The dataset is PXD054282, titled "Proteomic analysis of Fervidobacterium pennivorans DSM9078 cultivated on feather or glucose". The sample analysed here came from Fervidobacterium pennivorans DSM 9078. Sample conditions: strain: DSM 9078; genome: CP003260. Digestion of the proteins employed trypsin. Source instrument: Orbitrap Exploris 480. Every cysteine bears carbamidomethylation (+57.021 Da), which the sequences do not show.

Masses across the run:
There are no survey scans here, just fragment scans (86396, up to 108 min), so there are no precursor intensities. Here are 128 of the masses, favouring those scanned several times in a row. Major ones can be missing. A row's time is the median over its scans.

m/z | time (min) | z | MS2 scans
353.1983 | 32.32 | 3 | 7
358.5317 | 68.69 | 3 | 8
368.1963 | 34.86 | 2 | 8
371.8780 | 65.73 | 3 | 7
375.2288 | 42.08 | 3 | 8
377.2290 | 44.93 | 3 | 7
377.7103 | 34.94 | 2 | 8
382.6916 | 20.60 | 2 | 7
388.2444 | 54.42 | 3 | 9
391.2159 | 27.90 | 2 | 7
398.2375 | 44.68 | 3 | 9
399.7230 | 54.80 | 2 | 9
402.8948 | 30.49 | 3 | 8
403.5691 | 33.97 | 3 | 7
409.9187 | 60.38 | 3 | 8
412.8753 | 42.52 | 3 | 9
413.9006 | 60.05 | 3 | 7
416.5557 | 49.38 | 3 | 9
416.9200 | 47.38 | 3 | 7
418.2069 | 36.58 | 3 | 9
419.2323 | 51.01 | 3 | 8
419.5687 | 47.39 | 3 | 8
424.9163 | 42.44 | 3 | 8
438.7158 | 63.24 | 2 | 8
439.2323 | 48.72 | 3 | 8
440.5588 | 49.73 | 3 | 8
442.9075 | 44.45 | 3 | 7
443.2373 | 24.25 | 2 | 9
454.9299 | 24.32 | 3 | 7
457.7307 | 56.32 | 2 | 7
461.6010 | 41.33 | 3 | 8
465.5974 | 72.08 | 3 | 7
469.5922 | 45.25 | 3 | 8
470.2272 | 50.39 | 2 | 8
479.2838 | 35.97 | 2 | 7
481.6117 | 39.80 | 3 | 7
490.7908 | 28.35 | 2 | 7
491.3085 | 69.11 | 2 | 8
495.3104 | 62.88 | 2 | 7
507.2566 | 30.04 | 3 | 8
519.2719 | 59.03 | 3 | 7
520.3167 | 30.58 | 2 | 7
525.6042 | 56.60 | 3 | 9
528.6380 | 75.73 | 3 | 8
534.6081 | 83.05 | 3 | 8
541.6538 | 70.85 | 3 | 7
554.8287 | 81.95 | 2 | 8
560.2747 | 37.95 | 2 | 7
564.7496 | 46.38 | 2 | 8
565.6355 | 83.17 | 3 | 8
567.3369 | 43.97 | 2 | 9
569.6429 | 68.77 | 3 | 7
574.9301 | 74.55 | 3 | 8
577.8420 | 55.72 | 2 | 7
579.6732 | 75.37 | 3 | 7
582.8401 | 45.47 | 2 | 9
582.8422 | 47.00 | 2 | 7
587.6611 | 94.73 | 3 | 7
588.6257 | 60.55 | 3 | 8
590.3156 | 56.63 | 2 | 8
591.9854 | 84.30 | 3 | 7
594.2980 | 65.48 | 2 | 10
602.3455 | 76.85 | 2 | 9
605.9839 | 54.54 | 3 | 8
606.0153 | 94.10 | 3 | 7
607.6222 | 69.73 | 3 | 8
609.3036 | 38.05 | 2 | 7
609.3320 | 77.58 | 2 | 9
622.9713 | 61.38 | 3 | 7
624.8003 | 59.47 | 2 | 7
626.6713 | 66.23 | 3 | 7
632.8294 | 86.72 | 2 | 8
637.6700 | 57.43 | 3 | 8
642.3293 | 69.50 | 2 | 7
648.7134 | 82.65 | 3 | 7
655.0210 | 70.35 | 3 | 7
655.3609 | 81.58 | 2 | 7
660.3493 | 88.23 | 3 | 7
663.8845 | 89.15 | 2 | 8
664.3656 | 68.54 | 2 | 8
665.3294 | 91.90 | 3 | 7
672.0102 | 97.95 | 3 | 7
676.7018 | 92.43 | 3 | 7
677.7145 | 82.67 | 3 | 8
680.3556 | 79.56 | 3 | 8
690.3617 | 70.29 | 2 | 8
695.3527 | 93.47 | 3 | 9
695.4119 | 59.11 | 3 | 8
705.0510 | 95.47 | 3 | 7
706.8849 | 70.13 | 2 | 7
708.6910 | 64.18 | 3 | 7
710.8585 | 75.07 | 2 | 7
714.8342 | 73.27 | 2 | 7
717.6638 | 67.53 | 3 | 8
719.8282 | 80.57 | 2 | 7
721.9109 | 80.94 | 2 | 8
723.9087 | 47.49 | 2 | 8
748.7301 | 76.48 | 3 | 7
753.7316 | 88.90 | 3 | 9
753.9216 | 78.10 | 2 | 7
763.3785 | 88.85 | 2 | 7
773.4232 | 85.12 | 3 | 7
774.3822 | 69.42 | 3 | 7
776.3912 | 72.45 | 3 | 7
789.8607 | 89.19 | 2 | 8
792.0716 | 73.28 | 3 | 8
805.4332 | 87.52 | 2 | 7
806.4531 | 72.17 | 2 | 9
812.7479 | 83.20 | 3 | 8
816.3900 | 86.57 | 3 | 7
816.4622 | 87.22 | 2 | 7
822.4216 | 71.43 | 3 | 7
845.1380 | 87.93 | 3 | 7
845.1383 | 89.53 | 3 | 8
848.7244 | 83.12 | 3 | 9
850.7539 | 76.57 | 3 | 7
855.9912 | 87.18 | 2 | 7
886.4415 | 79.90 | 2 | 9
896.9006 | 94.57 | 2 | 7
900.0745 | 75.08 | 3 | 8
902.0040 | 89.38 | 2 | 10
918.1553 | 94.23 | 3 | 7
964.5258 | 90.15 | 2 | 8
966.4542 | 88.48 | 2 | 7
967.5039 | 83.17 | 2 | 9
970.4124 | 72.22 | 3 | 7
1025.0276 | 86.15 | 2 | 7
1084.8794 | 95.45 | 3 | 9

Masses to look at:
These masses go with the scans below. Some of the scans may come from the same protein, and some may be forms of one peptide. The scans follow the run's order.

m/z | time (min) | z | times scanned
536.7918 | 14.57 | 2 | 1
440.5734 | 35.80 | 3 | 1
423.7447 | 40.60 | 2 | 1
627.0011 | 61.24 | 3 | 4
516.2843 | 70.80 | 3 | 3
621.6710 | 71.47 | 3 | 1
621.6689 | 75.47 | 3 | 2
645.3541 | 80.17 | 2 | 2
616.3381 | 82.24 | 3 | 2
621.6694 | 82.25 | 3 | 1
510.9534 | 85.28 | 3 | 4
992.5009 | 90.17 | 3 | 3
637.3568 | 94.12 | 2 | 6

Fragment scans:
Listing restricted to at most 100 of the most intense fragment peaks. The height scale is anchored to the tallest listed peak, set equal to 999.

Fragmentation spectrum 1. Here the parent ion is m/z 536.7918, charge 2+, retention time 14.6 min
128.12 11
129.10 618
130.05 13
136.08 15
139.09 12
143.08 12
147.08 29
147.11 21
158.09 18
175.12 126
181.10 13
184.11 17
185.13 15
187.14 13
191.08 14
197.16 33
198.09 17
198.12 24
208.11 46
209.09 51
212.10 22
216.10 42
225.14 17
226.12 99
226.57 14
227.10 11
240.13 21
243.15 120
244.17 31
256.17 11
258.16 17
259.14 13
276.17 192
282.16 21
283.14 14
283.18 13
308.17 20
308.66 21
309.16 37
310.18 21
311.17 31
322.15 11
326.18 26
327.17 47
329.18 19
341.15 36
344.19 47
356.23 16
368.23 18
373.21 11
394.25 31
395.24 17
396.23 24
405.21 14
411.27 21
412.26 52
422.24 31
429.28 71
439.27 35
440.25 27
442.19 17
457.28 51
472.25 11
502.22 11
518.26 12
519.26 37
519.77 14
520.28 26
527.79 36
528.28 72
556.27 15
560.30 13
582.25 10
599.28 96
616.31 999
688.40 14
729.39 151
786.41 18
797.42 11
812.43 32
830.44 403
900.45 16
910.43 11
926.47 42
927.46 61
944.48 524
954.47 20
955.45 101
Peaks accounted for:
y1	175.12
y2	276.17
y3	405.21
y4	519.26
y5	616.31
y5++	308.66
y6	729.39
y7	830.44
y8	944.48
b2	243.15
b3	344.19
b4	457.28
b7	797.42
y1-NH3	158.09
y2-H2O	258.16
y2-NH3	259.14
y5-NH3	599.28
y7-H2O	812.43
y8-H2O	926.47
y8-NH3	927.46
b2-H2O	225.14
b2-NH3	226.12
b3-H2O	326.18
b3-NH3	327.17
b4-H2O	439.27
b4-NH3	440.25
a4	429.28
prec-H2O++	527.79
prec-NH3++	528.28
internal-PN-CO	184.11
internal-NT-H2O	198.09
internal-PN	212.10
internal-NT	216.10
internal-NTI-H2O	311.17
internal-NTI	329.18
internal-PNE	341.15
internal-PNET	442.19
Candidate peptides:
* KNTIPNETR [99%]

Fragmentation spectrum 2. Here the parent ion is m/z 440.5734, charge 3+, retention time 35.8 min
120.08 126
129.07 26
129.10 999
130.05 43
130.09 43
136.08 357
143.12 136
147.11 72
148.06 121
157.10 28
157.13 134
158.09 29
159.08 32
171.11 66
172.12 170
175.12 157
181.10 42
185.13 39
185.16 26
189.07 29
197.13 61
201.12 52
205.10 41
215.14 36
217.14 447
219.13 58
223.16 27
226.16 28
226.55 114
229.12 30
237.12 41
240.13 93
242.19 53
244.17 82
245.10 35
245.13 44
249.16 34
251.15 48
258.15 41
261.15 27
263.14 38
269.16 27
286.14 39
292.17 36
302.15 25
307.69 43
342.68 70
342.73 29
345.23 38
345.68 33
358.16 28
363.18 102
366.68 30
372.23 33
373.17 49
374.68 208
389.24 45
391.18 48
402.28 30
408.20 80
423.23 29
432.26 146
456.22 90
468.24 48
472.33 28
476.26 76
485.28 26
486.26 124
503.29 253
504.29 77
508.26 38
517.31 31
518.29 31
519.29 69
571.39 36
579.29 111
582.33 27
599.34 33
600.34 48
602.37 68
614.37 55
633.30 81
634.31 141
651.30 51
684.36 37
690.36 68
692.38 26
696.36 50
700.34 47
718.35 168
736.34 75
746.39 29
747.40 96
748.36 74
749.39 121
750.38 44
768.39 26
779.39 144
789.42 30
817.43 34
Peaks accounted for:
y1	175.12
y3	345.23
y4	432.26
y5	503.29
y6	602.37
b5++	286.14
b6	718.35
b7	817.43
y1-NH3	158.09
y5-H2O	485.28
b4-H2O	456.22
b6-H2O	700.34
a6	690.36
a7	789.42
immonium F	120.08
Candidate peptides:
* ETRSPFVASGIR [99%]

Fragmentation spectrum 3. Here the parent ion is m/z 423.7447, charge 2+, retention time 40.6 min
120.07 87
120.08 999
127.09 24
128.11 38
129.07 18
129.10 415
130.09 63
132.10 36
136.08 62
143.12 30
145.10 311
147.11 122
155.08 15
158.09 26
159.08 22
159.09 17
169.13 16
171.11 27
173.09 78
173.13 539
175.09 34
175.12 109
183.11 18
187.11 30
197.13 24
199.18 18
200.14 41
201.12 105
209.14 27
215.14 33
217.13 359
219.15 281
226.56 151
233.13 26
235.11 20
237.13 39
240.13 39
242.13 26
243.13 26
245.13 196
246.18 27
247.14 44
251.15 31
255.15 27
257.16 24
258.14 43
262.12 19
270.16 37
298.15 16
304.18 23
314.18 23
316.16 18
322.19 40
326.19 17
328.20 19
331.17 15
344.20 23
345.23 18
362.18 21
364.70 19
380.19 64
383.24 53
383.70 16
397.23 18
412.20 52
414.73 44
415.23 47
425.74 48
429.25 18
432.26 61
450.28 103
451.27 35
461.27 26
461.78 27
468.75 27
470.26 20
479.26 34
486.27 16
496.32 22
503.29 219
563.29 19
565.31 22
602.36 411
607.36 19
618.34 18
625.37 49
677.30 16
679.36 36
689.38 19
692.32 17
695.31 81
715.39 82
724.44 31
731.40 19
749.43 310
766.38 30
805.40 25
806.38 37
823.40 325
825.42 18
Relative to scan 2, this peptide measures about 473.22 Da lighter. Shared peaks include scan 2's y1, y3, y4, y5 and y6. Moved by the same mass: scan 2's b6 to 245.13 (b2 here), b7 to 344.20 (b3 here).
Peaks accounted for:
y1	175.12
y3	345.23
y4	432.26
y5	503.29
y6	602.36
y7	749.43
b2	245.13
b3	344.20
y1-NH3	158.09
y3-NH3	328.20
y5-NH3	486.27
a2	217.13
internal-VAS-H2O	240.13
internal-VAS	258.14
immonium F	120.08
Candidate peptides:
* PFVASGIR [99%]

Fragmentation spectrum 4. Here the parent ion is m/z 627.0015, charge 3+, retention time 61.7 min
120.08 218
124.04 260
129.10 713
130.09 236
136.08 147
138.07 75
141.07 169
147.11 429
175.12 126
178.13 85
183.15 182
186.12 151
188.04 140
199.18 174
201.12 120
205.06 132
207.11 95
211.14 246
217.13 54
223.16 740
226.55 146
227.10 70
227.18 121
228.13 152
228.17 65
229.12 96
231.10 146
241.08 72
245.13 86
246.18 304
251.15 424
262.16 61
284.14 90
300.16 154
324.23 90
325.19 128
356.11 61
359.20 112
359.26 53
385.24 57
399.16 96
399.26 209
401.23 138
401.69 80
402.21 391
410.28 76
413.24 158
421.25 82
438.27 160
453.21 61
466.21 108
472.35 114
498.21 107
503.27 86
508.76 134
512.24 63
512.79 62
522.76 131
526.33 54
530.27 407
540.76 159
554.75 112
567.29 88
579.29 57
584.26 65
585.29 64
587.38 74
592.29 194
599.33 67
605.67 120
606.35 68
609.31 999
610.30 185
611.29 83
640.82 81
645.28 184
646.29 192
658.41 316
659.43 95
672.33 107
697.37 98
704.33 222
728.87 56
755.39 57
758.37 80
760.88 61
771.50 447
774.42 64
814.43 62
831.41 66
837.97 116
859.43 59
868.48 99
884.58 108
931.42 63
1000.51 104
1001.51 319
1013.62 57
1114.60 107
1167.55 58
Peaks accounted for:
y1	147.11
y2	246.18
y3	359.26
y4	472.35
y5	587.38
y6	658.41
y7	771.50
y8	884.58
y9	1013.62
y14++	837.97
b2	205.06
b8++	498.21
b9++	554.75
b12++	704.33
b13++	760.88
y1-H2O	129.10
y1-NH3	130.09
y2-H2O	228.17
b2-CH4SO	141.07
b8-CH4SO	931.42
prec-CH4SO+++	605.67
Candidate peptides:
* GM[Oxidation]KEKEM[Oxidation]EIIADLIVK [99%]

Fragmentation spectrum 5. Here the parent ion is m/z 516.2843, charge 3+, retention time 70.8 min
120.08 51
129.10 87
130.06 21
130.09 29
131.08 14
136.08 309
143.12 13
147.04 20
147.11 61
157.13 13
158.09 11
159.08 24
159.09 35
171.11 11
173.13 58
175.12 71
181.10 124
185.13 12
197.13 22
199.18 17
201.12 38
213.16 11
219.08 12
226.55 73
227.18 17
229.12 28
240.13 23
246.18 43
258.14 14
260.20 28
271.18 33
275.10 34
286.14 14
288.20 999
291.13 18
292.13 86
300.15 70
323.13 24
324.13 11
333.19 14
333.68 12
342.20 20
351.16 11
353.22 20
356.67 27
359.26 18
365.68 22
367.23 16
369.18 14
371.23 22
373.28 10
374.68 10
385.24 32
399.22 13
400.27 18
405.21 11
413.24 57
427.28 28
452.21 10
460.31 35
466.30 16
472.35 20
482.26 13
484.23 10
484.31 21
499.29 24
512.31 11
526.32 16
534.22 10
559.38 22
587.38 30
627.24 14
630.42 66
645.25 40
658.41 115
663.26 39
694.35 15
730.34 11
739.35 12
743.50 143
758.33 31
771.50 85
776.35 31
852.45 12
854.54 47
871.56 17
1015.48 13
Relative to scan 4, the neutral mass is about 332.15 Da lighter. Recurring here: scan 4's y1, y2, y3, y4, y5, y6 and y7.
Peaks accounted for:
y1	147.11
y2	246.18
y3	359.26
y4	472.35
y5	587.38
y6	658.41
y7	771.50
b2	258.14
b4	534.22
b5	663.26
b6	776.35
y1-H2O	129.10
y1-NH3	130.09
b2-H2O	240.13
b5-H2O	645.25
b5-H2O++	323.13
b6-H2O	758.33
Candidate peptides:
* EKEM[Oxidation]EIIADLIVK [99%]

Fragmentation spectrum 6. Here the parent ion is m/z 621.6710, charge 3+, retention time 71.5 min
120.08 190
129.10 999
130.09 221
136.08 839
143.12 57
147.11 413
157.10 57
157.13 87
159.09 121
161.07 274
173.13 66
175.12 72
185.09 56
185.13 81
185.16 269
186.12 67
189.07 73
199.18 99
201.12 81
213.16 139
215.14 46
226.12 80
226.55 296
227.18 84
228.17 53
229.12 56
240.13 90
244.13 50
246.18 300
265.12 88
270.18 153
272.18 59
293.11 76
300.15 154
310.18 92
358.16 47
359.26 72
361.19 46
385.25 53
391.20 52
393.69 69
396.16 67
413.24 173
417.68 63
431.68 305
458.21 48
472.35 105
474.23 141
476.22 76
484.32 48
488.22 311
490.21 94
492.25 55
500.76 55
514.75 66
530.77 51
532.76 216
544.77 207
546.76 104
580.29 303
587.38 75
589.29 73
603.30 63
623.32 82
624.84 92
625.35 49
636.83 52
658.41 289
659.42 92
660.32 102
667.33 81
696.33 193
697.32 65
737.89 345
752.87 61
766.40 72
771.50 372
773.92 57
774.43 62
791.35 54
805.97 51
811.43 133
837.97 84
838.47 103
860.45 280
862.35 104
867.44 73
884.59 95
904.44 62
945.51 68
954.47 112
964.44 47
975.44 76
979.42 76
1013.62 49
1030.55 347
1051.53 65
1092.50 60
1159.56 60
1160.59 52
Compared with scan 4, this peptide measures about 15.99 Da lighter. Recurring here: that scan's y2, y3, y4, y5, y6, y7, y9 and y14++. Moved by the same mass, divided by the ion's charge: that scan's b2 to 189.07, b8++ to 490.21, b9++ to 546.76, b12++ to 696.33, b13++ to 752.87.
Peaks accounted for:
y1	147.11
y2	246.18
y3	359.26
y4	472.35
y5	587.38
y6	658.41
y7	771.50
y9	1013.62
y13++	773.92
y14++	837.97
b2	189.07
b8	979.42
b8++	490.21
b9	1092.50
b9++	546.76
b10++	603.30
b12++	696.33
b13++	752.87
y1-H2O	129.10
y1-NH3	130.09
y2-H2O	228.17
y14-CH4SO++	805.97
a2	161.07
internal-IAD	300.15
internal-IIAD	413.24
y13++ M+1	774.43
y14++ M+1	838.47
Candidate peptides:
* GMKEKEM[Oxidation]EIIADLIVK [99%]
Probably mixed in: IVGISIAIDEGR (2+), giving y1 175.12, b2 213.16, b3 270.18, y3 361.19, y5 589.29, y8 860.45, y10 1030.55

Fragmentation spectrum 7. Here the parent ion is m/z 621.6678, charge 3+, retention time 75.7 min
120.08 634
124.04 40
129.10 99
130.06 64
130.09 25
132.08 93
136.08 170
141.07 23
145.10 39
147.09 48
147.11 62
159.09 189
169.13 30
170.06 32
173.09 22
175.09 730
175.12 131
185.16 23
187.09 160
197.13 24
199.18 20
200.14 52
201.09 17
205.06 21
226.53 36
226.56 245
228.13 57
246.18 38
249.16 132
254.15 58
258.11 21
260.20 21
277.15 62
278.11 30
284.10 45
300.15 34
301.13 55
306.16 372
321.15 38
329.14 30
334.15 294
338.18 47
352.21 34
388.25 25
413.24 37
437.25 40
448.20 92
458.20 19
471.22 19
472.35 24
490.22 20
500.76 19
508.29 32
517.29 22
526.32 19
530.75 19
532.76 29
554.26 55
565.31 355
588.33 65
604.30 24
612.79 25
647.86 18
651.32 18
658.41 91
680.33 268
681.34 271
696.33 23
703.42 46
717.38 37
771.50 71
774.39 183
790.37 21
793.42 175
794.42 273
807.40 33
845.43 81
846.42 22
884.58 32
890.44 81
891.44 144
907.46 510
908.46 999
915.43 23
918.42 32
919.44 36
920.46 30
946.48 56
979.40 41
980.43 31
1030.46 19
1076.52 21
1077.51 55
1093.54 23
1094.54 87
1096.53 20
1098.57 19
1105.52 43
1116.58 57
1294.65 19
Same precursor as scan 6, but 4 min later. A modification may sit on another residue here, which would move the fragments between the two sites. Recurring here: scan 6's b8, b8++, b12++, y1, y2, y4, y6 and y7.
Peaks accounted for:
y1	147.11
y2	246.18
y4	472.35
y6	658.41
y7	771.50
y8	884.58
b2	205.06
b8	979.40
b8++	490.22
b12++	696.33
y1-H2O	129.10
y1-NH3	130.09
b2-CH4SO	141.07
b8-CH4SO	915.43
Candidate peptides:
* GM[Oxidation]KEKEMEIIADLIVK [60%]
* GMKEKEM[Oxidation]EIIADLIVK [30%]
Same sequence; the site is what is uncertain.
Probably mixed in: FWNLDGAVYR (2+), giving b2 334.15, y2 338.18, y3 437.25, b3 448.20, y4 508.29, y5 565.31, y6 680.33, y7 793.42, y8 907.46, y9 1093.54

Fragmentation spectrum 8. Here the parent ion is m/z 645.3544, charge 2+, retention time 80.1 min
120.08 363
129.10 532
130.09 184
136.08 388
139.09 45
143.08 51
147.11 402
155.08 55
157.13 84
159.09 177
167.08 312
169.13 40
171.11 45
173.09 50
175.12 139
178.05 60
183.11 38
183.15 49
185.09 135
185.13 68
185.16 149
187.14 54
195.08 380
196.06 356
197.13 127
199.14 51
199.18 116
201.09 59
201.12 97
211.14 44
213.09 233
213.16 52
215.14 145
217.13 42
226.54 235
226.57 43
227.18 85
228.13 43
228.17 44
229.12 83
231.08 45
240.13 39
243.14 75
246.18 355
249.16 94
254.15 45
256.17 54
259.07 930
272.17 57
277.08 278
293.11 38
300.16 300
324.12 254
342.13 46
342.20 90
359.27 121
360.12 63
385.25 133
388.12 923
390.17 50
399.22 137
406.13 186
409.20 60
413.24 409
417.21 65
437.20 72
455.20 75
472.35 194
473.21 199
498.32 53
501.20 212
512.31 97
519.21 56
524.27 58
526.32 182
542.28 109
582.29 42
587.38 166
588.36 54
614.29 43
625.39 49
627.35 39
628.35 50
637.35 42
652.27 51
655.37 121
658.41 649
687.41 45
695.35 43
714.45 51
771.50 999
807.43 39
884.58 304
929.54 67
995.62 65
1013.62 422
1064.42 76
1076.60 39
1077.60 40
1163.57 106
Compared with scan 5, the neutral mass is about 257.14 Da lighter. The peaks in common include that scan's y1, y2, y3, y4, y5, y6 and y7. Moved by the same mass: that scan's b4 to 277.08 (b2 here), b5 to 406.13 (b3 here), b6 to 519.21 (b4 here).
Peaks accounted for:
y1	147.11
y2	246.18
y3	359.27
y4	472.35
y5	587.38
y6	658.41
y7	771.50
y8	884.58
y9	1013.62
b2	277.08
b3	406.13
b4	519.21
y1-H2O	129.10
y1-NH3	130.09
y2-H2O	228.17
y9-H2O	995.62
b2-CH4SO	213.09
b2-H2O	259.07
b3-CH4SO	342.13
b3-H2O	388.12
b4-H2O	501.20
internal-IA-CO	157.13
internal-IA	185.13
internal-IV-CO	185.16
internal-II-CO	199.18
internal-DL-CO	201.12
internal-IV	213.16
internal-EI-CO	215.14
internal-II	227.18
internal-DL	229.12
internal-EI	243.14
internal-IAD	300.16
internal-DLI	342.20
internal-M[Oxidation]EI	390.17
internal-IIAD	413.24
Candidate peptides:
* EM[Oxidation]EIIADLIVK [99%]

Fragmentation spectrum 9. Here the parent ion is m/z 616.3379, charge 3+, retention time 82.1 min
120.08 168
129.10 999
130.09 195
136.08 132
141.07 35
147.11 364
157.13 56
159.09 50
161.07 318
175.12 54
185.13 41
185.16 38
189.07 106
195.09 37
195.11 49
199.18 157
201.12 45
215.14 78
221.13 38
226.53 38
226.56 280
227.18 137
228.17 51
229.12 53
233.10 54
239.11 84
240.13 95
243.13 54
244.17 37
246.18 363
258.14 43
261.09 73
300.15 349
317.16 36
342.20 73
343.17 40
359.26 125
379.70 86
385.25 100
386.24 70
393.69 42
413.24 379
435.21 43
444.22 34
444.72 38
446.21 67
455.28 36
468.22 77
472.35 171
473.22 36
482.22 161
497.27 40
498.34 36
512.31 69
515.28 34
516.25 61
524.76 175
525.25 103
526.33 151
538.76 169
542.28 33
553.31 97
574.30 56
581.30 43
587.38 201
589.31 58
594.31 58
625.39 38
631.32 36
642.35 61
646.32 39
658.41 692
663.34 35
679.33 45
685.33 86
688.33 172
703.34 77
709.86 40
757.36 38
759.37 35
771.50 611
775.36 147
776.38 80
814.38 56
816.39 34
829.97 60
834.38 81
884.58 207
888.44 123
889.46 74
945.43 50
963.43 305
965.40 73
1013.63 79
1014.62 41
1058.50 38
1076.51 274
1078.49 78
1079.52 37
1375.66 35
Compared with scan 6, this peptide measures about 16.00 Da lighter. Recurring here: scan 6's b2, y1, y2, y3, y4, y5, y6 and y7. Moved by the same mass, divided by the ion's charge: that scan's b8 to 963.43, b8++ to 482.22, b9 to 1076.51, b9++ to 538.76, b12++ to 688.33.
Peaks accounted for:
y1	147.11
y2	246.18
y3	359.26
y4	472.35
y5	587.38
y6	658.41
y7	771.50
y8	884.58
y14++	829.97
b2	189.07
b3	317.16
b4	446.21
b5	574.30
b6	703.34
b7	834.38
b8	963.43
b8++	482.22
b9	1076.51
b9++	538.76
b12	1375.66
b12++	688.33
y1-H2O	129.10
y1-NH3	130.09
y2-H2O	228.17
b6-H2O	685.33
b6-H2O++	343.17
b8-H2O++	473.22
b9-H2O	1058.50
a2	161.07
internal-IA-CO	157.13
internal-IA	185.13
internal-II-CO	199.18
internal-DL-CO	201.12
internal-EI-CO	215.14
internal-II	227.18
internal-DL	229.12
internal-EM-CO	233.10
internal-KE-H2O	240.13
internal-EI	243.13
internal-KE	258.14
internal-EM	261.09
internal-IAD	300.15
internal-DLI	342.20
internal-IIAD	413.24
internal-KEKE	515.28
Candidate peptides:
* GMKEKEMEIIADLIVK [99%]

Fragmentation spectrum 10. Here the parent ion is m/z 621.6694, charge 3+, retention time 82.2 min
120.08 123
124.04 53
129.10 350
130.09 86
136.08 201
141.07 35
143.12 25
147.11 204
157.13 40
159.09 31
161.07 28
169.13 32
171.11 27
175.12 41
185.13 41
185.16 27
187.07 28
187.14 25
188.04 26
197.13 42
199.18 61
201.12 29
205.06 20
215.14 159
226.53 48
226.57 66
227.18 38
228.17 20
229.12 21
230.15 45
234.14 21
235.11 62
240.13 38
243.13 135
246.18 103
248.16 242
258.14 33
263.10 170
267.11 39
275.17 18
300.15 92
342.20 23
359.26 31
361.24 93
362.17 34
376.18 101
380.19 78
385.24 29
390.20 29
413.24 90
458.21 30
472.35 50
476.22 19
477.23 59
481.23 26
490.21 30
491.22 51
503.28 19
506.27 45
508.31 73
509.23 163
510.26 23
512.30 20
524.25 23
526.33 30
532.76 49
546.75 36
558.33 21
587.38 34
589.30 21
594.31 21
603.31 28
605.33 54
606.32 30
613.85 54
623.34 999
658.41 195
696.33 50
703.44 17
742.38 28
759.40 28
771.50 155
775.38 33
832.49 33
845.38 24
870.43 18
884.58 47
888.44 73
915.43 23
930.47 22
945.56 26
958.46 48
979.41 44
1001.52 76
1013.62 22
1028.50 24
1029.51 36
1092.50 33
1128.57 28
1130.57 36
The same precursor as scan 6, but 11 min later. A modification may sit on another residue here, which would move the fragments between the two sites. Recurring here: scan 6's y1, y2, y3, y4, y5, y6, y7 and y9.
Peaks accounted for:
y1	147.11
y2	246.18
y3	359.26
y4	472.35
y5	587.38
y6	658.41
y7	771.50
y8	884.58
y9	1013.62
b2	205.06
b8	979.41
b8++	490.21
b9	1092.50
b9++	546.75
b10++	603.31
b12++	696.33
y1-H2O	129.10
y1-NH3	130.09
y2-H2O	228.17
b2-CH4SO	141.07
b9-CH4SO	1028.50
Candidate peptides:
* GM[Oxidation]KEKEMEIIADLIVK [95%]
* GMKEKEM[Oxidation]EIIADLIVK [5%]
Same sequence; the site is what is uncertain.

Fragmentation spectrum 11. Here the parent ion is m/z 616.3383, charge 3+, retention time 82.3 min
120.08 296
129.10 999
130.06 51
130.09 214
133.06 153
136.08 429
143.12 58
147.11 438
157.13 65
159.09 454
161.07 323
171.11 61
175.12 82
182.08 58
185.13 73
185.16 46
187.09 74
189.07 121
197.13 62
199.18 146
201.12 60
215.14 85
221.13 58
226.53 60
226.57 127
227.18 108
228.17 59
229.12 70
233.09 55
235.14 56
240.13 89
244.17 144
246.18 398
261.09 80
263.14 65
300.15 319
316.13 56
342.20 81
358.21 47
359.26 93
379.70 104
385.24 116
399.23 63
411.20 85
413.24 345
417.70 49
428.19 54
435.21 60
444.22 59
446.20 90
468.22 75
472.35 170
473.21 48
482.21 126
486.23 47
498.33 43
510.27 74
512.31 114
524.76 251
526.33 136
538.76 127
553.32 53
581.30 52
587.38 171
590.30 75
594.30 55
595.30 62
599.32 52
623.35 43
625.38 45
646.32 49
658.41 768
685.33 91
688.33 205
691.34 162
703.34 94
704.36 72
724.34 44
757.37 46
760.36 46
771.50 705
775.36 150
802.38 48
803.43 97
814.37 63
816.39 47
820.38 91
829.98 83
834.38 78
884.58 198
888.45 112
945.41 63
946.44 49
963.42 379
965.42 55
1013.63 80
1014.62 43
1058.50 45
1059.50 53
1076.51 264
The same precursor as scan 9 and at about the same time. The peaks in common include scan 9's y2, y3, y4, y5, y6, y7, y8 and y14++.
Peaks accounted for:
y1	147.11
y2	246.18
y3	359.26
y4	472.35
y5	587.38
y6	658.41
y7	771.50
y8	884.58
y9	1013.63
y14++	829.98
b2	189.07
b4	446.20
b6	703.34
b7	834.38
b7++	417.70
b8	963.42
b8++	482.21
b9	1076.51
b9++	538.76
b10++	595.30
b12++	688.33
y1-H2O	129.10
y1-NH3	130.09
y2-H2O	228.17
b4-H2O	428.19
b6-H2O	685.33
b8-H2O	945.41
b8-H2O++	473.21
b9-H2O	1058.50
a2	161.07
internal-IA-CO	157.13
internal-IA	185.13
internal-II-CO	199.18
internal-DL-CO	201.12
internal-II	227.18
internal-DL	229.12
internal-EM-CO	233.09
internal-EM	261.09
internal-IAD	300.15
internal-DLI	342.20
internal-IIAD	413.24
b9-H2O M+1	1059.50
Candidate peptides:
* GMKEKEMEIIADLIVK [99%]

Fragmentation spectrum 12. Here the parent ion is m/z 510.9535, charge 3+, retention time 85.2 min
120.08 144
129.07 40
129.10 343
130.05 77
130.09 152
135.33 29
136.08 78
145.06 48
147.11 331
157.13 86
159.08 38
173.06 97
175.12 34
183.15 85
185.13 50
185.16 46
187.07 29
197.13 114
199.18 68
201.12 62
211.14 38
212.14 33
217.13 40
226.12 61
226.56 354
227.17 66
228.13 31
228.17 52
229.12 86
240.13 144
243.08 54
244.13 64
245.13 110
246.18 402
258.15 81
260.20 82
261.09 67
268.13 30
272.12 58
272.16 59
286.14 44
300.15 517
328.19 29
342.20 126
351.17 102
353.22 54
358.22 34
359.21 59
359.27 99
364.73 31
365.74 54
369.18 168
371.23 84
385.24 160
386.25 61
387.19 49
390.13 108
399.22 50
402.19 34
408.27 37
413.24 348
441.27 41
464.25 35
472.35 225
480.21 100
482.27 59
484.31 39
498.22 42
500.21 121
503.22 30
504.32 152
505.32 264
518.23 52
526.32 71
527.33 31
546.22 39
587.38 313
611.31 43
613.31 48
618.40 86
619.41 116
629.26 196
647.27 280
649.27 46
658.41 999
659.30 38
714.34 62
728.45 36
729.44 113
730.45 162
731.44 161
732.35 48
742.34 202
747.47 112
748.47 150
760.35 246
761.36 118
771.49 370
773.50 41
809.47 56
Against scan 5, this peptide measures about 15.99 Da lighter. The peaks in common include that scan's b2, y1, y2, y3, y4, y5, y6 and y7. Moved by the same mass: that scan's b4 to 518.23, b5 to 647.27, b6 to 760.35.
Peaks accounted for:
y1	147.11
y2	246.18
y3	359.27
y4	472.35
y5	587.38
y6	658.41
y7	771.49
y7++	386.25
b2	258.15
b3	387.19
b4	518.23
b5	647.27
b6	760.35
y1-H2O	129.10
y1-NH3	130.09
y2-H2O	228.17
b2-H2O	240.13
b3-H2O	369.18
b5-H2O	629.26
b6-H2O	742.34
internal-IAD	300.15
internal-EME	390.13
internal-IIAD	413.24
Candidate peptides:
* EKEMEIIADLIVK [99%]

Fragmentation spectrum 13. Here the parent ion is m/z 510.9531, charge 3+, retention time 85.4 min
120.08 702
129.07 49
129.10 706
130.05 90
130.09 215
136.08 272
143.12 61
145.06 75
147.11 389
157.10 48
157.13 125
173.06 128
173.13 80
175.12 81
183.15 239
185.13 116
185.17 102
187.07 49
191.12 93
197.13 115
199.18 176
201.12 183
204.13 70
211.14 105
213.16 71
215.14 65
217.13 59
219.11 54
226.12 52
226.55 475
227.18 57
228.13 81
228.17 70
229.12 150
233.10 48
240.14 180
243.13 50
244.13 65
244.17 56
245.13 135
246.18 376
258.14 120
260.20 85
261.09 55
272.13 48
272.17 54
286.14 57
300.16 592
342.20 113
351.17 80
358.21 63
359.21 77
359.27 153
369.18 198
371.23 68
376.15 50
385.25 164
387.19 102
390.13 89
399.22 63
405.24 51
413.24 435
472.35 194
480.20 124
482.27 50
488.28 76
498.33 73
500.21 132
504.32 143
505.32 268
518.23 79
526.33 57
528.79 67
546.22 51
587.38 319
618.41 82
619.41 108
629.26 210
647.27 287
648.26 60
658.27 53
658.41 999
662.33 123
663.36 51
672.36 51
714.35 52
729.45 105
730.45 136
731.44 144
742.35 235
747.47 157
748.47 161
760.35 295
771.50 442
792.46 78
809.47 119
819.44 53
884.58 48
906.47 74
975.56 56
The same precursor as scan 12 and at about the same time. Recurring here: that scan's b6, y1, y2, y3, y4, y5, y6 and y7.
Peaks accounted for:
y1	147.11
y2	246.18
y3	359.27
y4	472.35
y5	587.38
y6	658.41
y7	771.50
y8	884.58
b2	258.14
b3	387.19
b4	518.23
b5	647.27
b6	760.35
y1-H2O	129.10
y1-NH3	130.09
y2-H2O	228.17
b2-H2O	240.14
b3-H2O	369.18
b5-H2O	629.26
b6-H2O	742.35
internal-IAD	300.16
internal-DLI	342.20
internal-EME	390.13
internal-IIAD	413.24
Candidate peptides:
* EKEMEIIADLIVK [99%]

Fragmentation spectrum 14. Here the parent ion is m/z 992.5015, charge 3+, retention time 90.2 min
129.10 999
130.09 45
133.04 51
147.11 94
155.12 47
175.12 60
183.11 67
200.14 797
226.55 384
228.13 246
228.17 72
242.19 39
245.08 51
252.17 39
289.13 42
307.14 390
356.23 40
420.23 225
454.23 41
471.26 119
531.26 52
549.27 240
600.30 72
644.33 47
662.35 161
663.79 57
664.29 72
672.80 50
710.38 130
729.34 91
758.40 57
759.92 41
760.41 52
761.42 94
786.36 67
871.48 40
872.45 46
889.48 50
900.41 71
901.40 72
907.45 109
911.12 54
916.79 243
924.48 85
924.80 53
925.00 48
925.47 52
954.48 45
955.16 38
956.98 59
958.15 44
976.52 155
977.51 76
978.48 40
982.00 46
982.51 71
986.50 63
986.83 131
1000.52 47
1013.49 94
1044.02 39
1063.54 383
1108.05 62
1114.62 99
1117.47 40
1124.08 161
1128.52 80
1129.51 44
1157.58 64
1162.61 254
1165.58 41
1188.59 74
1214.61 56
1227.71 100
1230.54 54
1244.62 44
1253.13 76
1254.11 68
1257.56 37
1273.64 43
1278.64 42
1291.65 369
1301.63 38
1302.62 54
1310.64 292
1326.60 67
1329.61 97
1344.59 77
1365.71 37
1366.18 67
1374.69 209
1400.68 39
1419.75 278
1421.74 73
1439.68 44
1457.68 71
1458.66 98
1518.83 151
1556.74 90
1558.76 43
Peaks accounted for:
y1	147.11
y2	307.14
y3	420.23
y4	549.27
y5	662.35
y6	761.42
y7	889.48
y8	976.52
y9	1063.54
y10	1162.61
y11	1291.65
y12	1419.75
y12++	710.38
y13	1518.83
y13++	759.92
y16++	924.48
y17++	982.00
y20++	1124.08
y21++	1188.59
y22++	1253.13
y23++	1310.64
y24++	1374.69
y24+++	916.79
y25+++	954.48
b2	228.13
b3	356.23
b4	471.26
b5	600.30
b6	729.34
b7	786.36
b8	900.41
b9	1013.49
b10	1128.52
b11	1257.56
b12	1344.59
b12++	672.80
b13	1457.68
b14	1556.74
b16++	907.45
b17++	956.98
b19++	1044.02
b20++	1108.05
b21++	1157.58
b23++	1278.64
y1-H2O	129.10
y1-NH3	130.09
y2-H2O	289.13
y4-H2O	531.26
y7-NH3	872.45
y11-H2O	1273.64
y22-NH3++	1244.62
y23-H2O++	1301.63
y24-NH3++	1366.18
b4-NH3	454.23
b12-H2O	1326.60
b12-H2O++	663.79
b12-NH3++	664.29
b13-H2O	1439.68
a2	200.14
prec-H2O+++	986.50
prec-NH3+++	986.83
internal-VK	228.17
internal-IK	242.19
internal-DE	245.08
immonium C(cam)	133.04
y17++ M+1	982.51
Candidate peptides:
* NIKDEEGNIDESIVKEVSSQVIELCK [99%]

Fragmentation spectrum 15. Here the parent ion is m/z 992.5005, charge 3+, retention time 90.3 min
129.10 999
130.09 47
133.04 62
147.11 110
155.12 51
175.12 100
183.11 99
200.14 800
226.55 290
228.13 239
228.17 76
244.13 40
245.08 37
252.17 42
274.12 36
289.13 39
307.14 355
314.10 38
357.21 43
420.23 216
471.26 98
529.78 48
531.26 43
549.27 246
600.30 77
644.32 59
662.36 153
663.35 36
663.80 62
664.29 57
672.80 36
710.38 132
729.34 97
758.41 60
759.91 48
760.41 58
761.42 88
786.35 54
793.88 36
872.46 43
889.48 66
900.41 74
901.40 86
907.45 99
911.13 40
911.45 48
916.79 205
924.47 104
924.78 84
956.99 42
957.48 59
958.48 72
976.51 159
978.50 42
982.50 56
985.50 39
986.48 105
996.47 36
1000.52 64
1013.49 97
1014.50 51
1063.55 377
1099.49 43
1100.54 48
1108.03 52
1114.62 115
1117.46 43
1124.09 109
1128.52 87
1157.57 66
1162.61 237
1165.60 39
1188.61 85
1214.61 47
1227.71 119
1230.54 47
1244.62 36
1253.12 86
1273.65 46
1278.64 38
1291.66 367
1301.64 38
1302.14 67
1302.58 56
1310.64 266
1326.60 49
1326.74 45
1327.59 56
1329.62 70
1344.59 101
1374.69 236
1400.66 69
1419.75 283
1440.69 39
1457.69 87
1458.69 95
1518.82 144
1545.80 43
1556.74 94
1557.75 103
Same precursor as scan 14 and at about the same time. Shared peaks include scan 14's y13, y13++, y20++, y21++, y22++, y23++, y24++ and y24+++.
Peaks accounted for:
y1	147.11
y2	307.14
y3	420.23
y4	549.27
y5	662.36
y6	761.42
y7	889.48
y8	976.51
y9	1063.55
y10	1162.61
y11	1291.66
y12	1419.75
y12++	710.38
y13	1518.82
y13++	759.91
y20++	1124.09
y21++	1188.61
y22++	1253.12
y23++	1310.64
y24++	1374.69
y24+++	916.79
b2	228.13
b4	471.26
b5	600.30
b6	729.34
b7	786.35
b8	900.41
b9	1013.49
b10	1128.52
b12	1344.59
b12++	672.80
b13	1457.69
b14	1556.74
b16++	907.45
b20++	1108.03
b21++	1157.57
b23++	1278.64
y1-H2O	129.10
y1-NH3	130.09
y2-H2O	289.13
y4-H2O	531.26
y7-NH3	872.46
y11-H2O	1273.65
y22-NH3++	1244.62
y23-H2O++	1301.64
y23-NH3++	1302.14
b9-NH3	996.47
b12-H2O++	663.80
b12-NH3++	664.29
a2	200.14
a9	985.50
prec-H2O+++	986.48
internal-VK	228.17
internal-KD	244.13
internal-DE	245.08
internal-LC	274.12
internal-IKD	357.21
immonium C(cam)	133.04
y13++ M+1	760.41
b13 M+1	1458.69
b14 M+1	1557.75
Candidate peptides:
* NIKDEEGNIDESIVKEVSSQVIELCK [99%]

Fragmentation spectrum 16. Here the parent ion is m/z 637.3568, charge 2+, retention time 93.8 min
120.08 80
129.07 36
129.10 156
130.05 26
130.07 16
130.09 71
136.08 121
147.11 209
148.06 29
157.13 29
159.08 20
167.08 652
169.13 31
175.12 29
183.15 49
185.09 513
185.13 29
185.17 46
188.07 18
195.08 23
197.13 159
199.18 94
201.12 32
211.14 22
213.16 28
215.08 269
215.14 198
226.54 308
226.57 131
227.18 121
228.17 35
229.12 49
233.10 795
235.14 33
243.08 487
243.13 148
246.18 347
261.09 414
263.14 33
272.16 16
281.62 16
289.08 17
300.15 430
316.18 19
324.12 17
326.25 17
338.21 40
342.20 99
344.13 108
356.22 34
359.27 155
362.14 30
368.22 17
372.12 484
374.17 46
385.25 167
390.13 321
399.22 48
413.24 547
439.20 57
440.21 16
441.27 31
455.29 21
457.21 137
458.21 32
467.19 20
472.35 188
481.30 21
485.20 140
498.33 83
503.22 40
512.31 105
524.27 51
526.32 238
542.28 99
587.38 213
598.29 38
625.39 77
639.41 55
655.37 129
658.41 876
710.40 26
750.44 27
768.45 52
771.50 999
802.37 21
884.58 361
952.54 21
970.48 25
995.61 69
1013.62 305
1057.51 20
Against scan 8, the neutral mass is about 16.00 Da lighter. The peaks in common include that scan's y2, y3, y4, y5, y6, y7, y8 and y9. Shifted by that mass: that scan's b2 to 261.09, b3 to 390.13, b4 to 503.22.
Peaks accounted for:
y1	147.11
y2	246.18
y3	359.27
y4	472.35
y5	587.38
y6	658.41
y7	771.50
y8	884.58
y9	1013.62
b2	261.09
b3	390.13
b4	503.22
b7	802.37
y1-H2O	129.10
y1-NH3	130.09
y2-H2O	228.17
y9-H2O	995.61
b2-H2O	243.08
b3-H2O	372.12
b4-H2O	485.20
b5-H2O	598.29
a2	233.10
a3	362.14
internal-IA-CO	157.13
internal-IA	185.13
internal-IV-CO	185.17
internal-II-CO	199.18
internal-DL-CO	201.12
internal-IV	213.16
internal-EI-CO	215.14
internal-II	227.18
internal-DL	229.12
internal-EI	243.13
internal-IAD	300.15
internal-LIV	326.25
internal-EII-H2O	338.21
internal-DLI	342.20
internal-EII	356.22
internal-MEI	374.17
internal-IIAD	413.24
internal-DLIV	441.27
Candidate peptides:
* EMEIIADLIVK [99%]

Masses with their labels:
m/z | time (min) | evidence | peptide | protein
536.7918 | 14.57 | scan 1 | KNTIPNETR | glyA
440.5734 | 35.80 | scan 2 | ETRSPFVASGIR | glyA
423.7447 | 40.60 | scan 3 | PFVASGIR | glyA
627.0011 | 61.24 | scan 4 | GM[Oxidation]KEKEM[Oxidation]EIIADLIVK | glyA
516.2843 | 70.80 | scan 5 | EKEM[Oxidation]EIIADLIVK | glyA
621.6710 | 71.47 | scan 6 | GMKEKEM[Oxidation]EIIADLIVK | glyA
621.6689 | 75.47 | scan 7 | GM[Oxidation]KEKEMEIIADLIVK (site uncertain) | glyA
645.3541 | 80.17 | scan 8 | EM[Oxidation]EIIADLIVK | glyA
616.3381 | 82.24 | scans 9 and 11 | GMKEKEMEIIADLIVK | glyA
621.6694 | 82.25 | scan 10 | GM[Oxidation]KEKEMEIIADLIVK (site uncertain) | glyA
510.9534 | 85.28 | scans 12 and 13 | EKEMEIIADLIVK | glyA
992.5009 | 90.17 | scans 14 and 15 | NIKDEEGNIDESIVKEVSSQVIELCK | glyA
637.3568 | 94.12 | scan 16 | EMEIIADLIVK | glyA

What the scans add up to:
- Scans 1, 2, 3, 4, 5, 6, 7, 8, 9, 10, 11, 12, 13, 14, 15 and 16: 7 peptides of Serine hydroxymethyltransferase (glyA, H9UAC1). These scans cover residues 342-359, 369-384 and 388-413 of its 425 residues.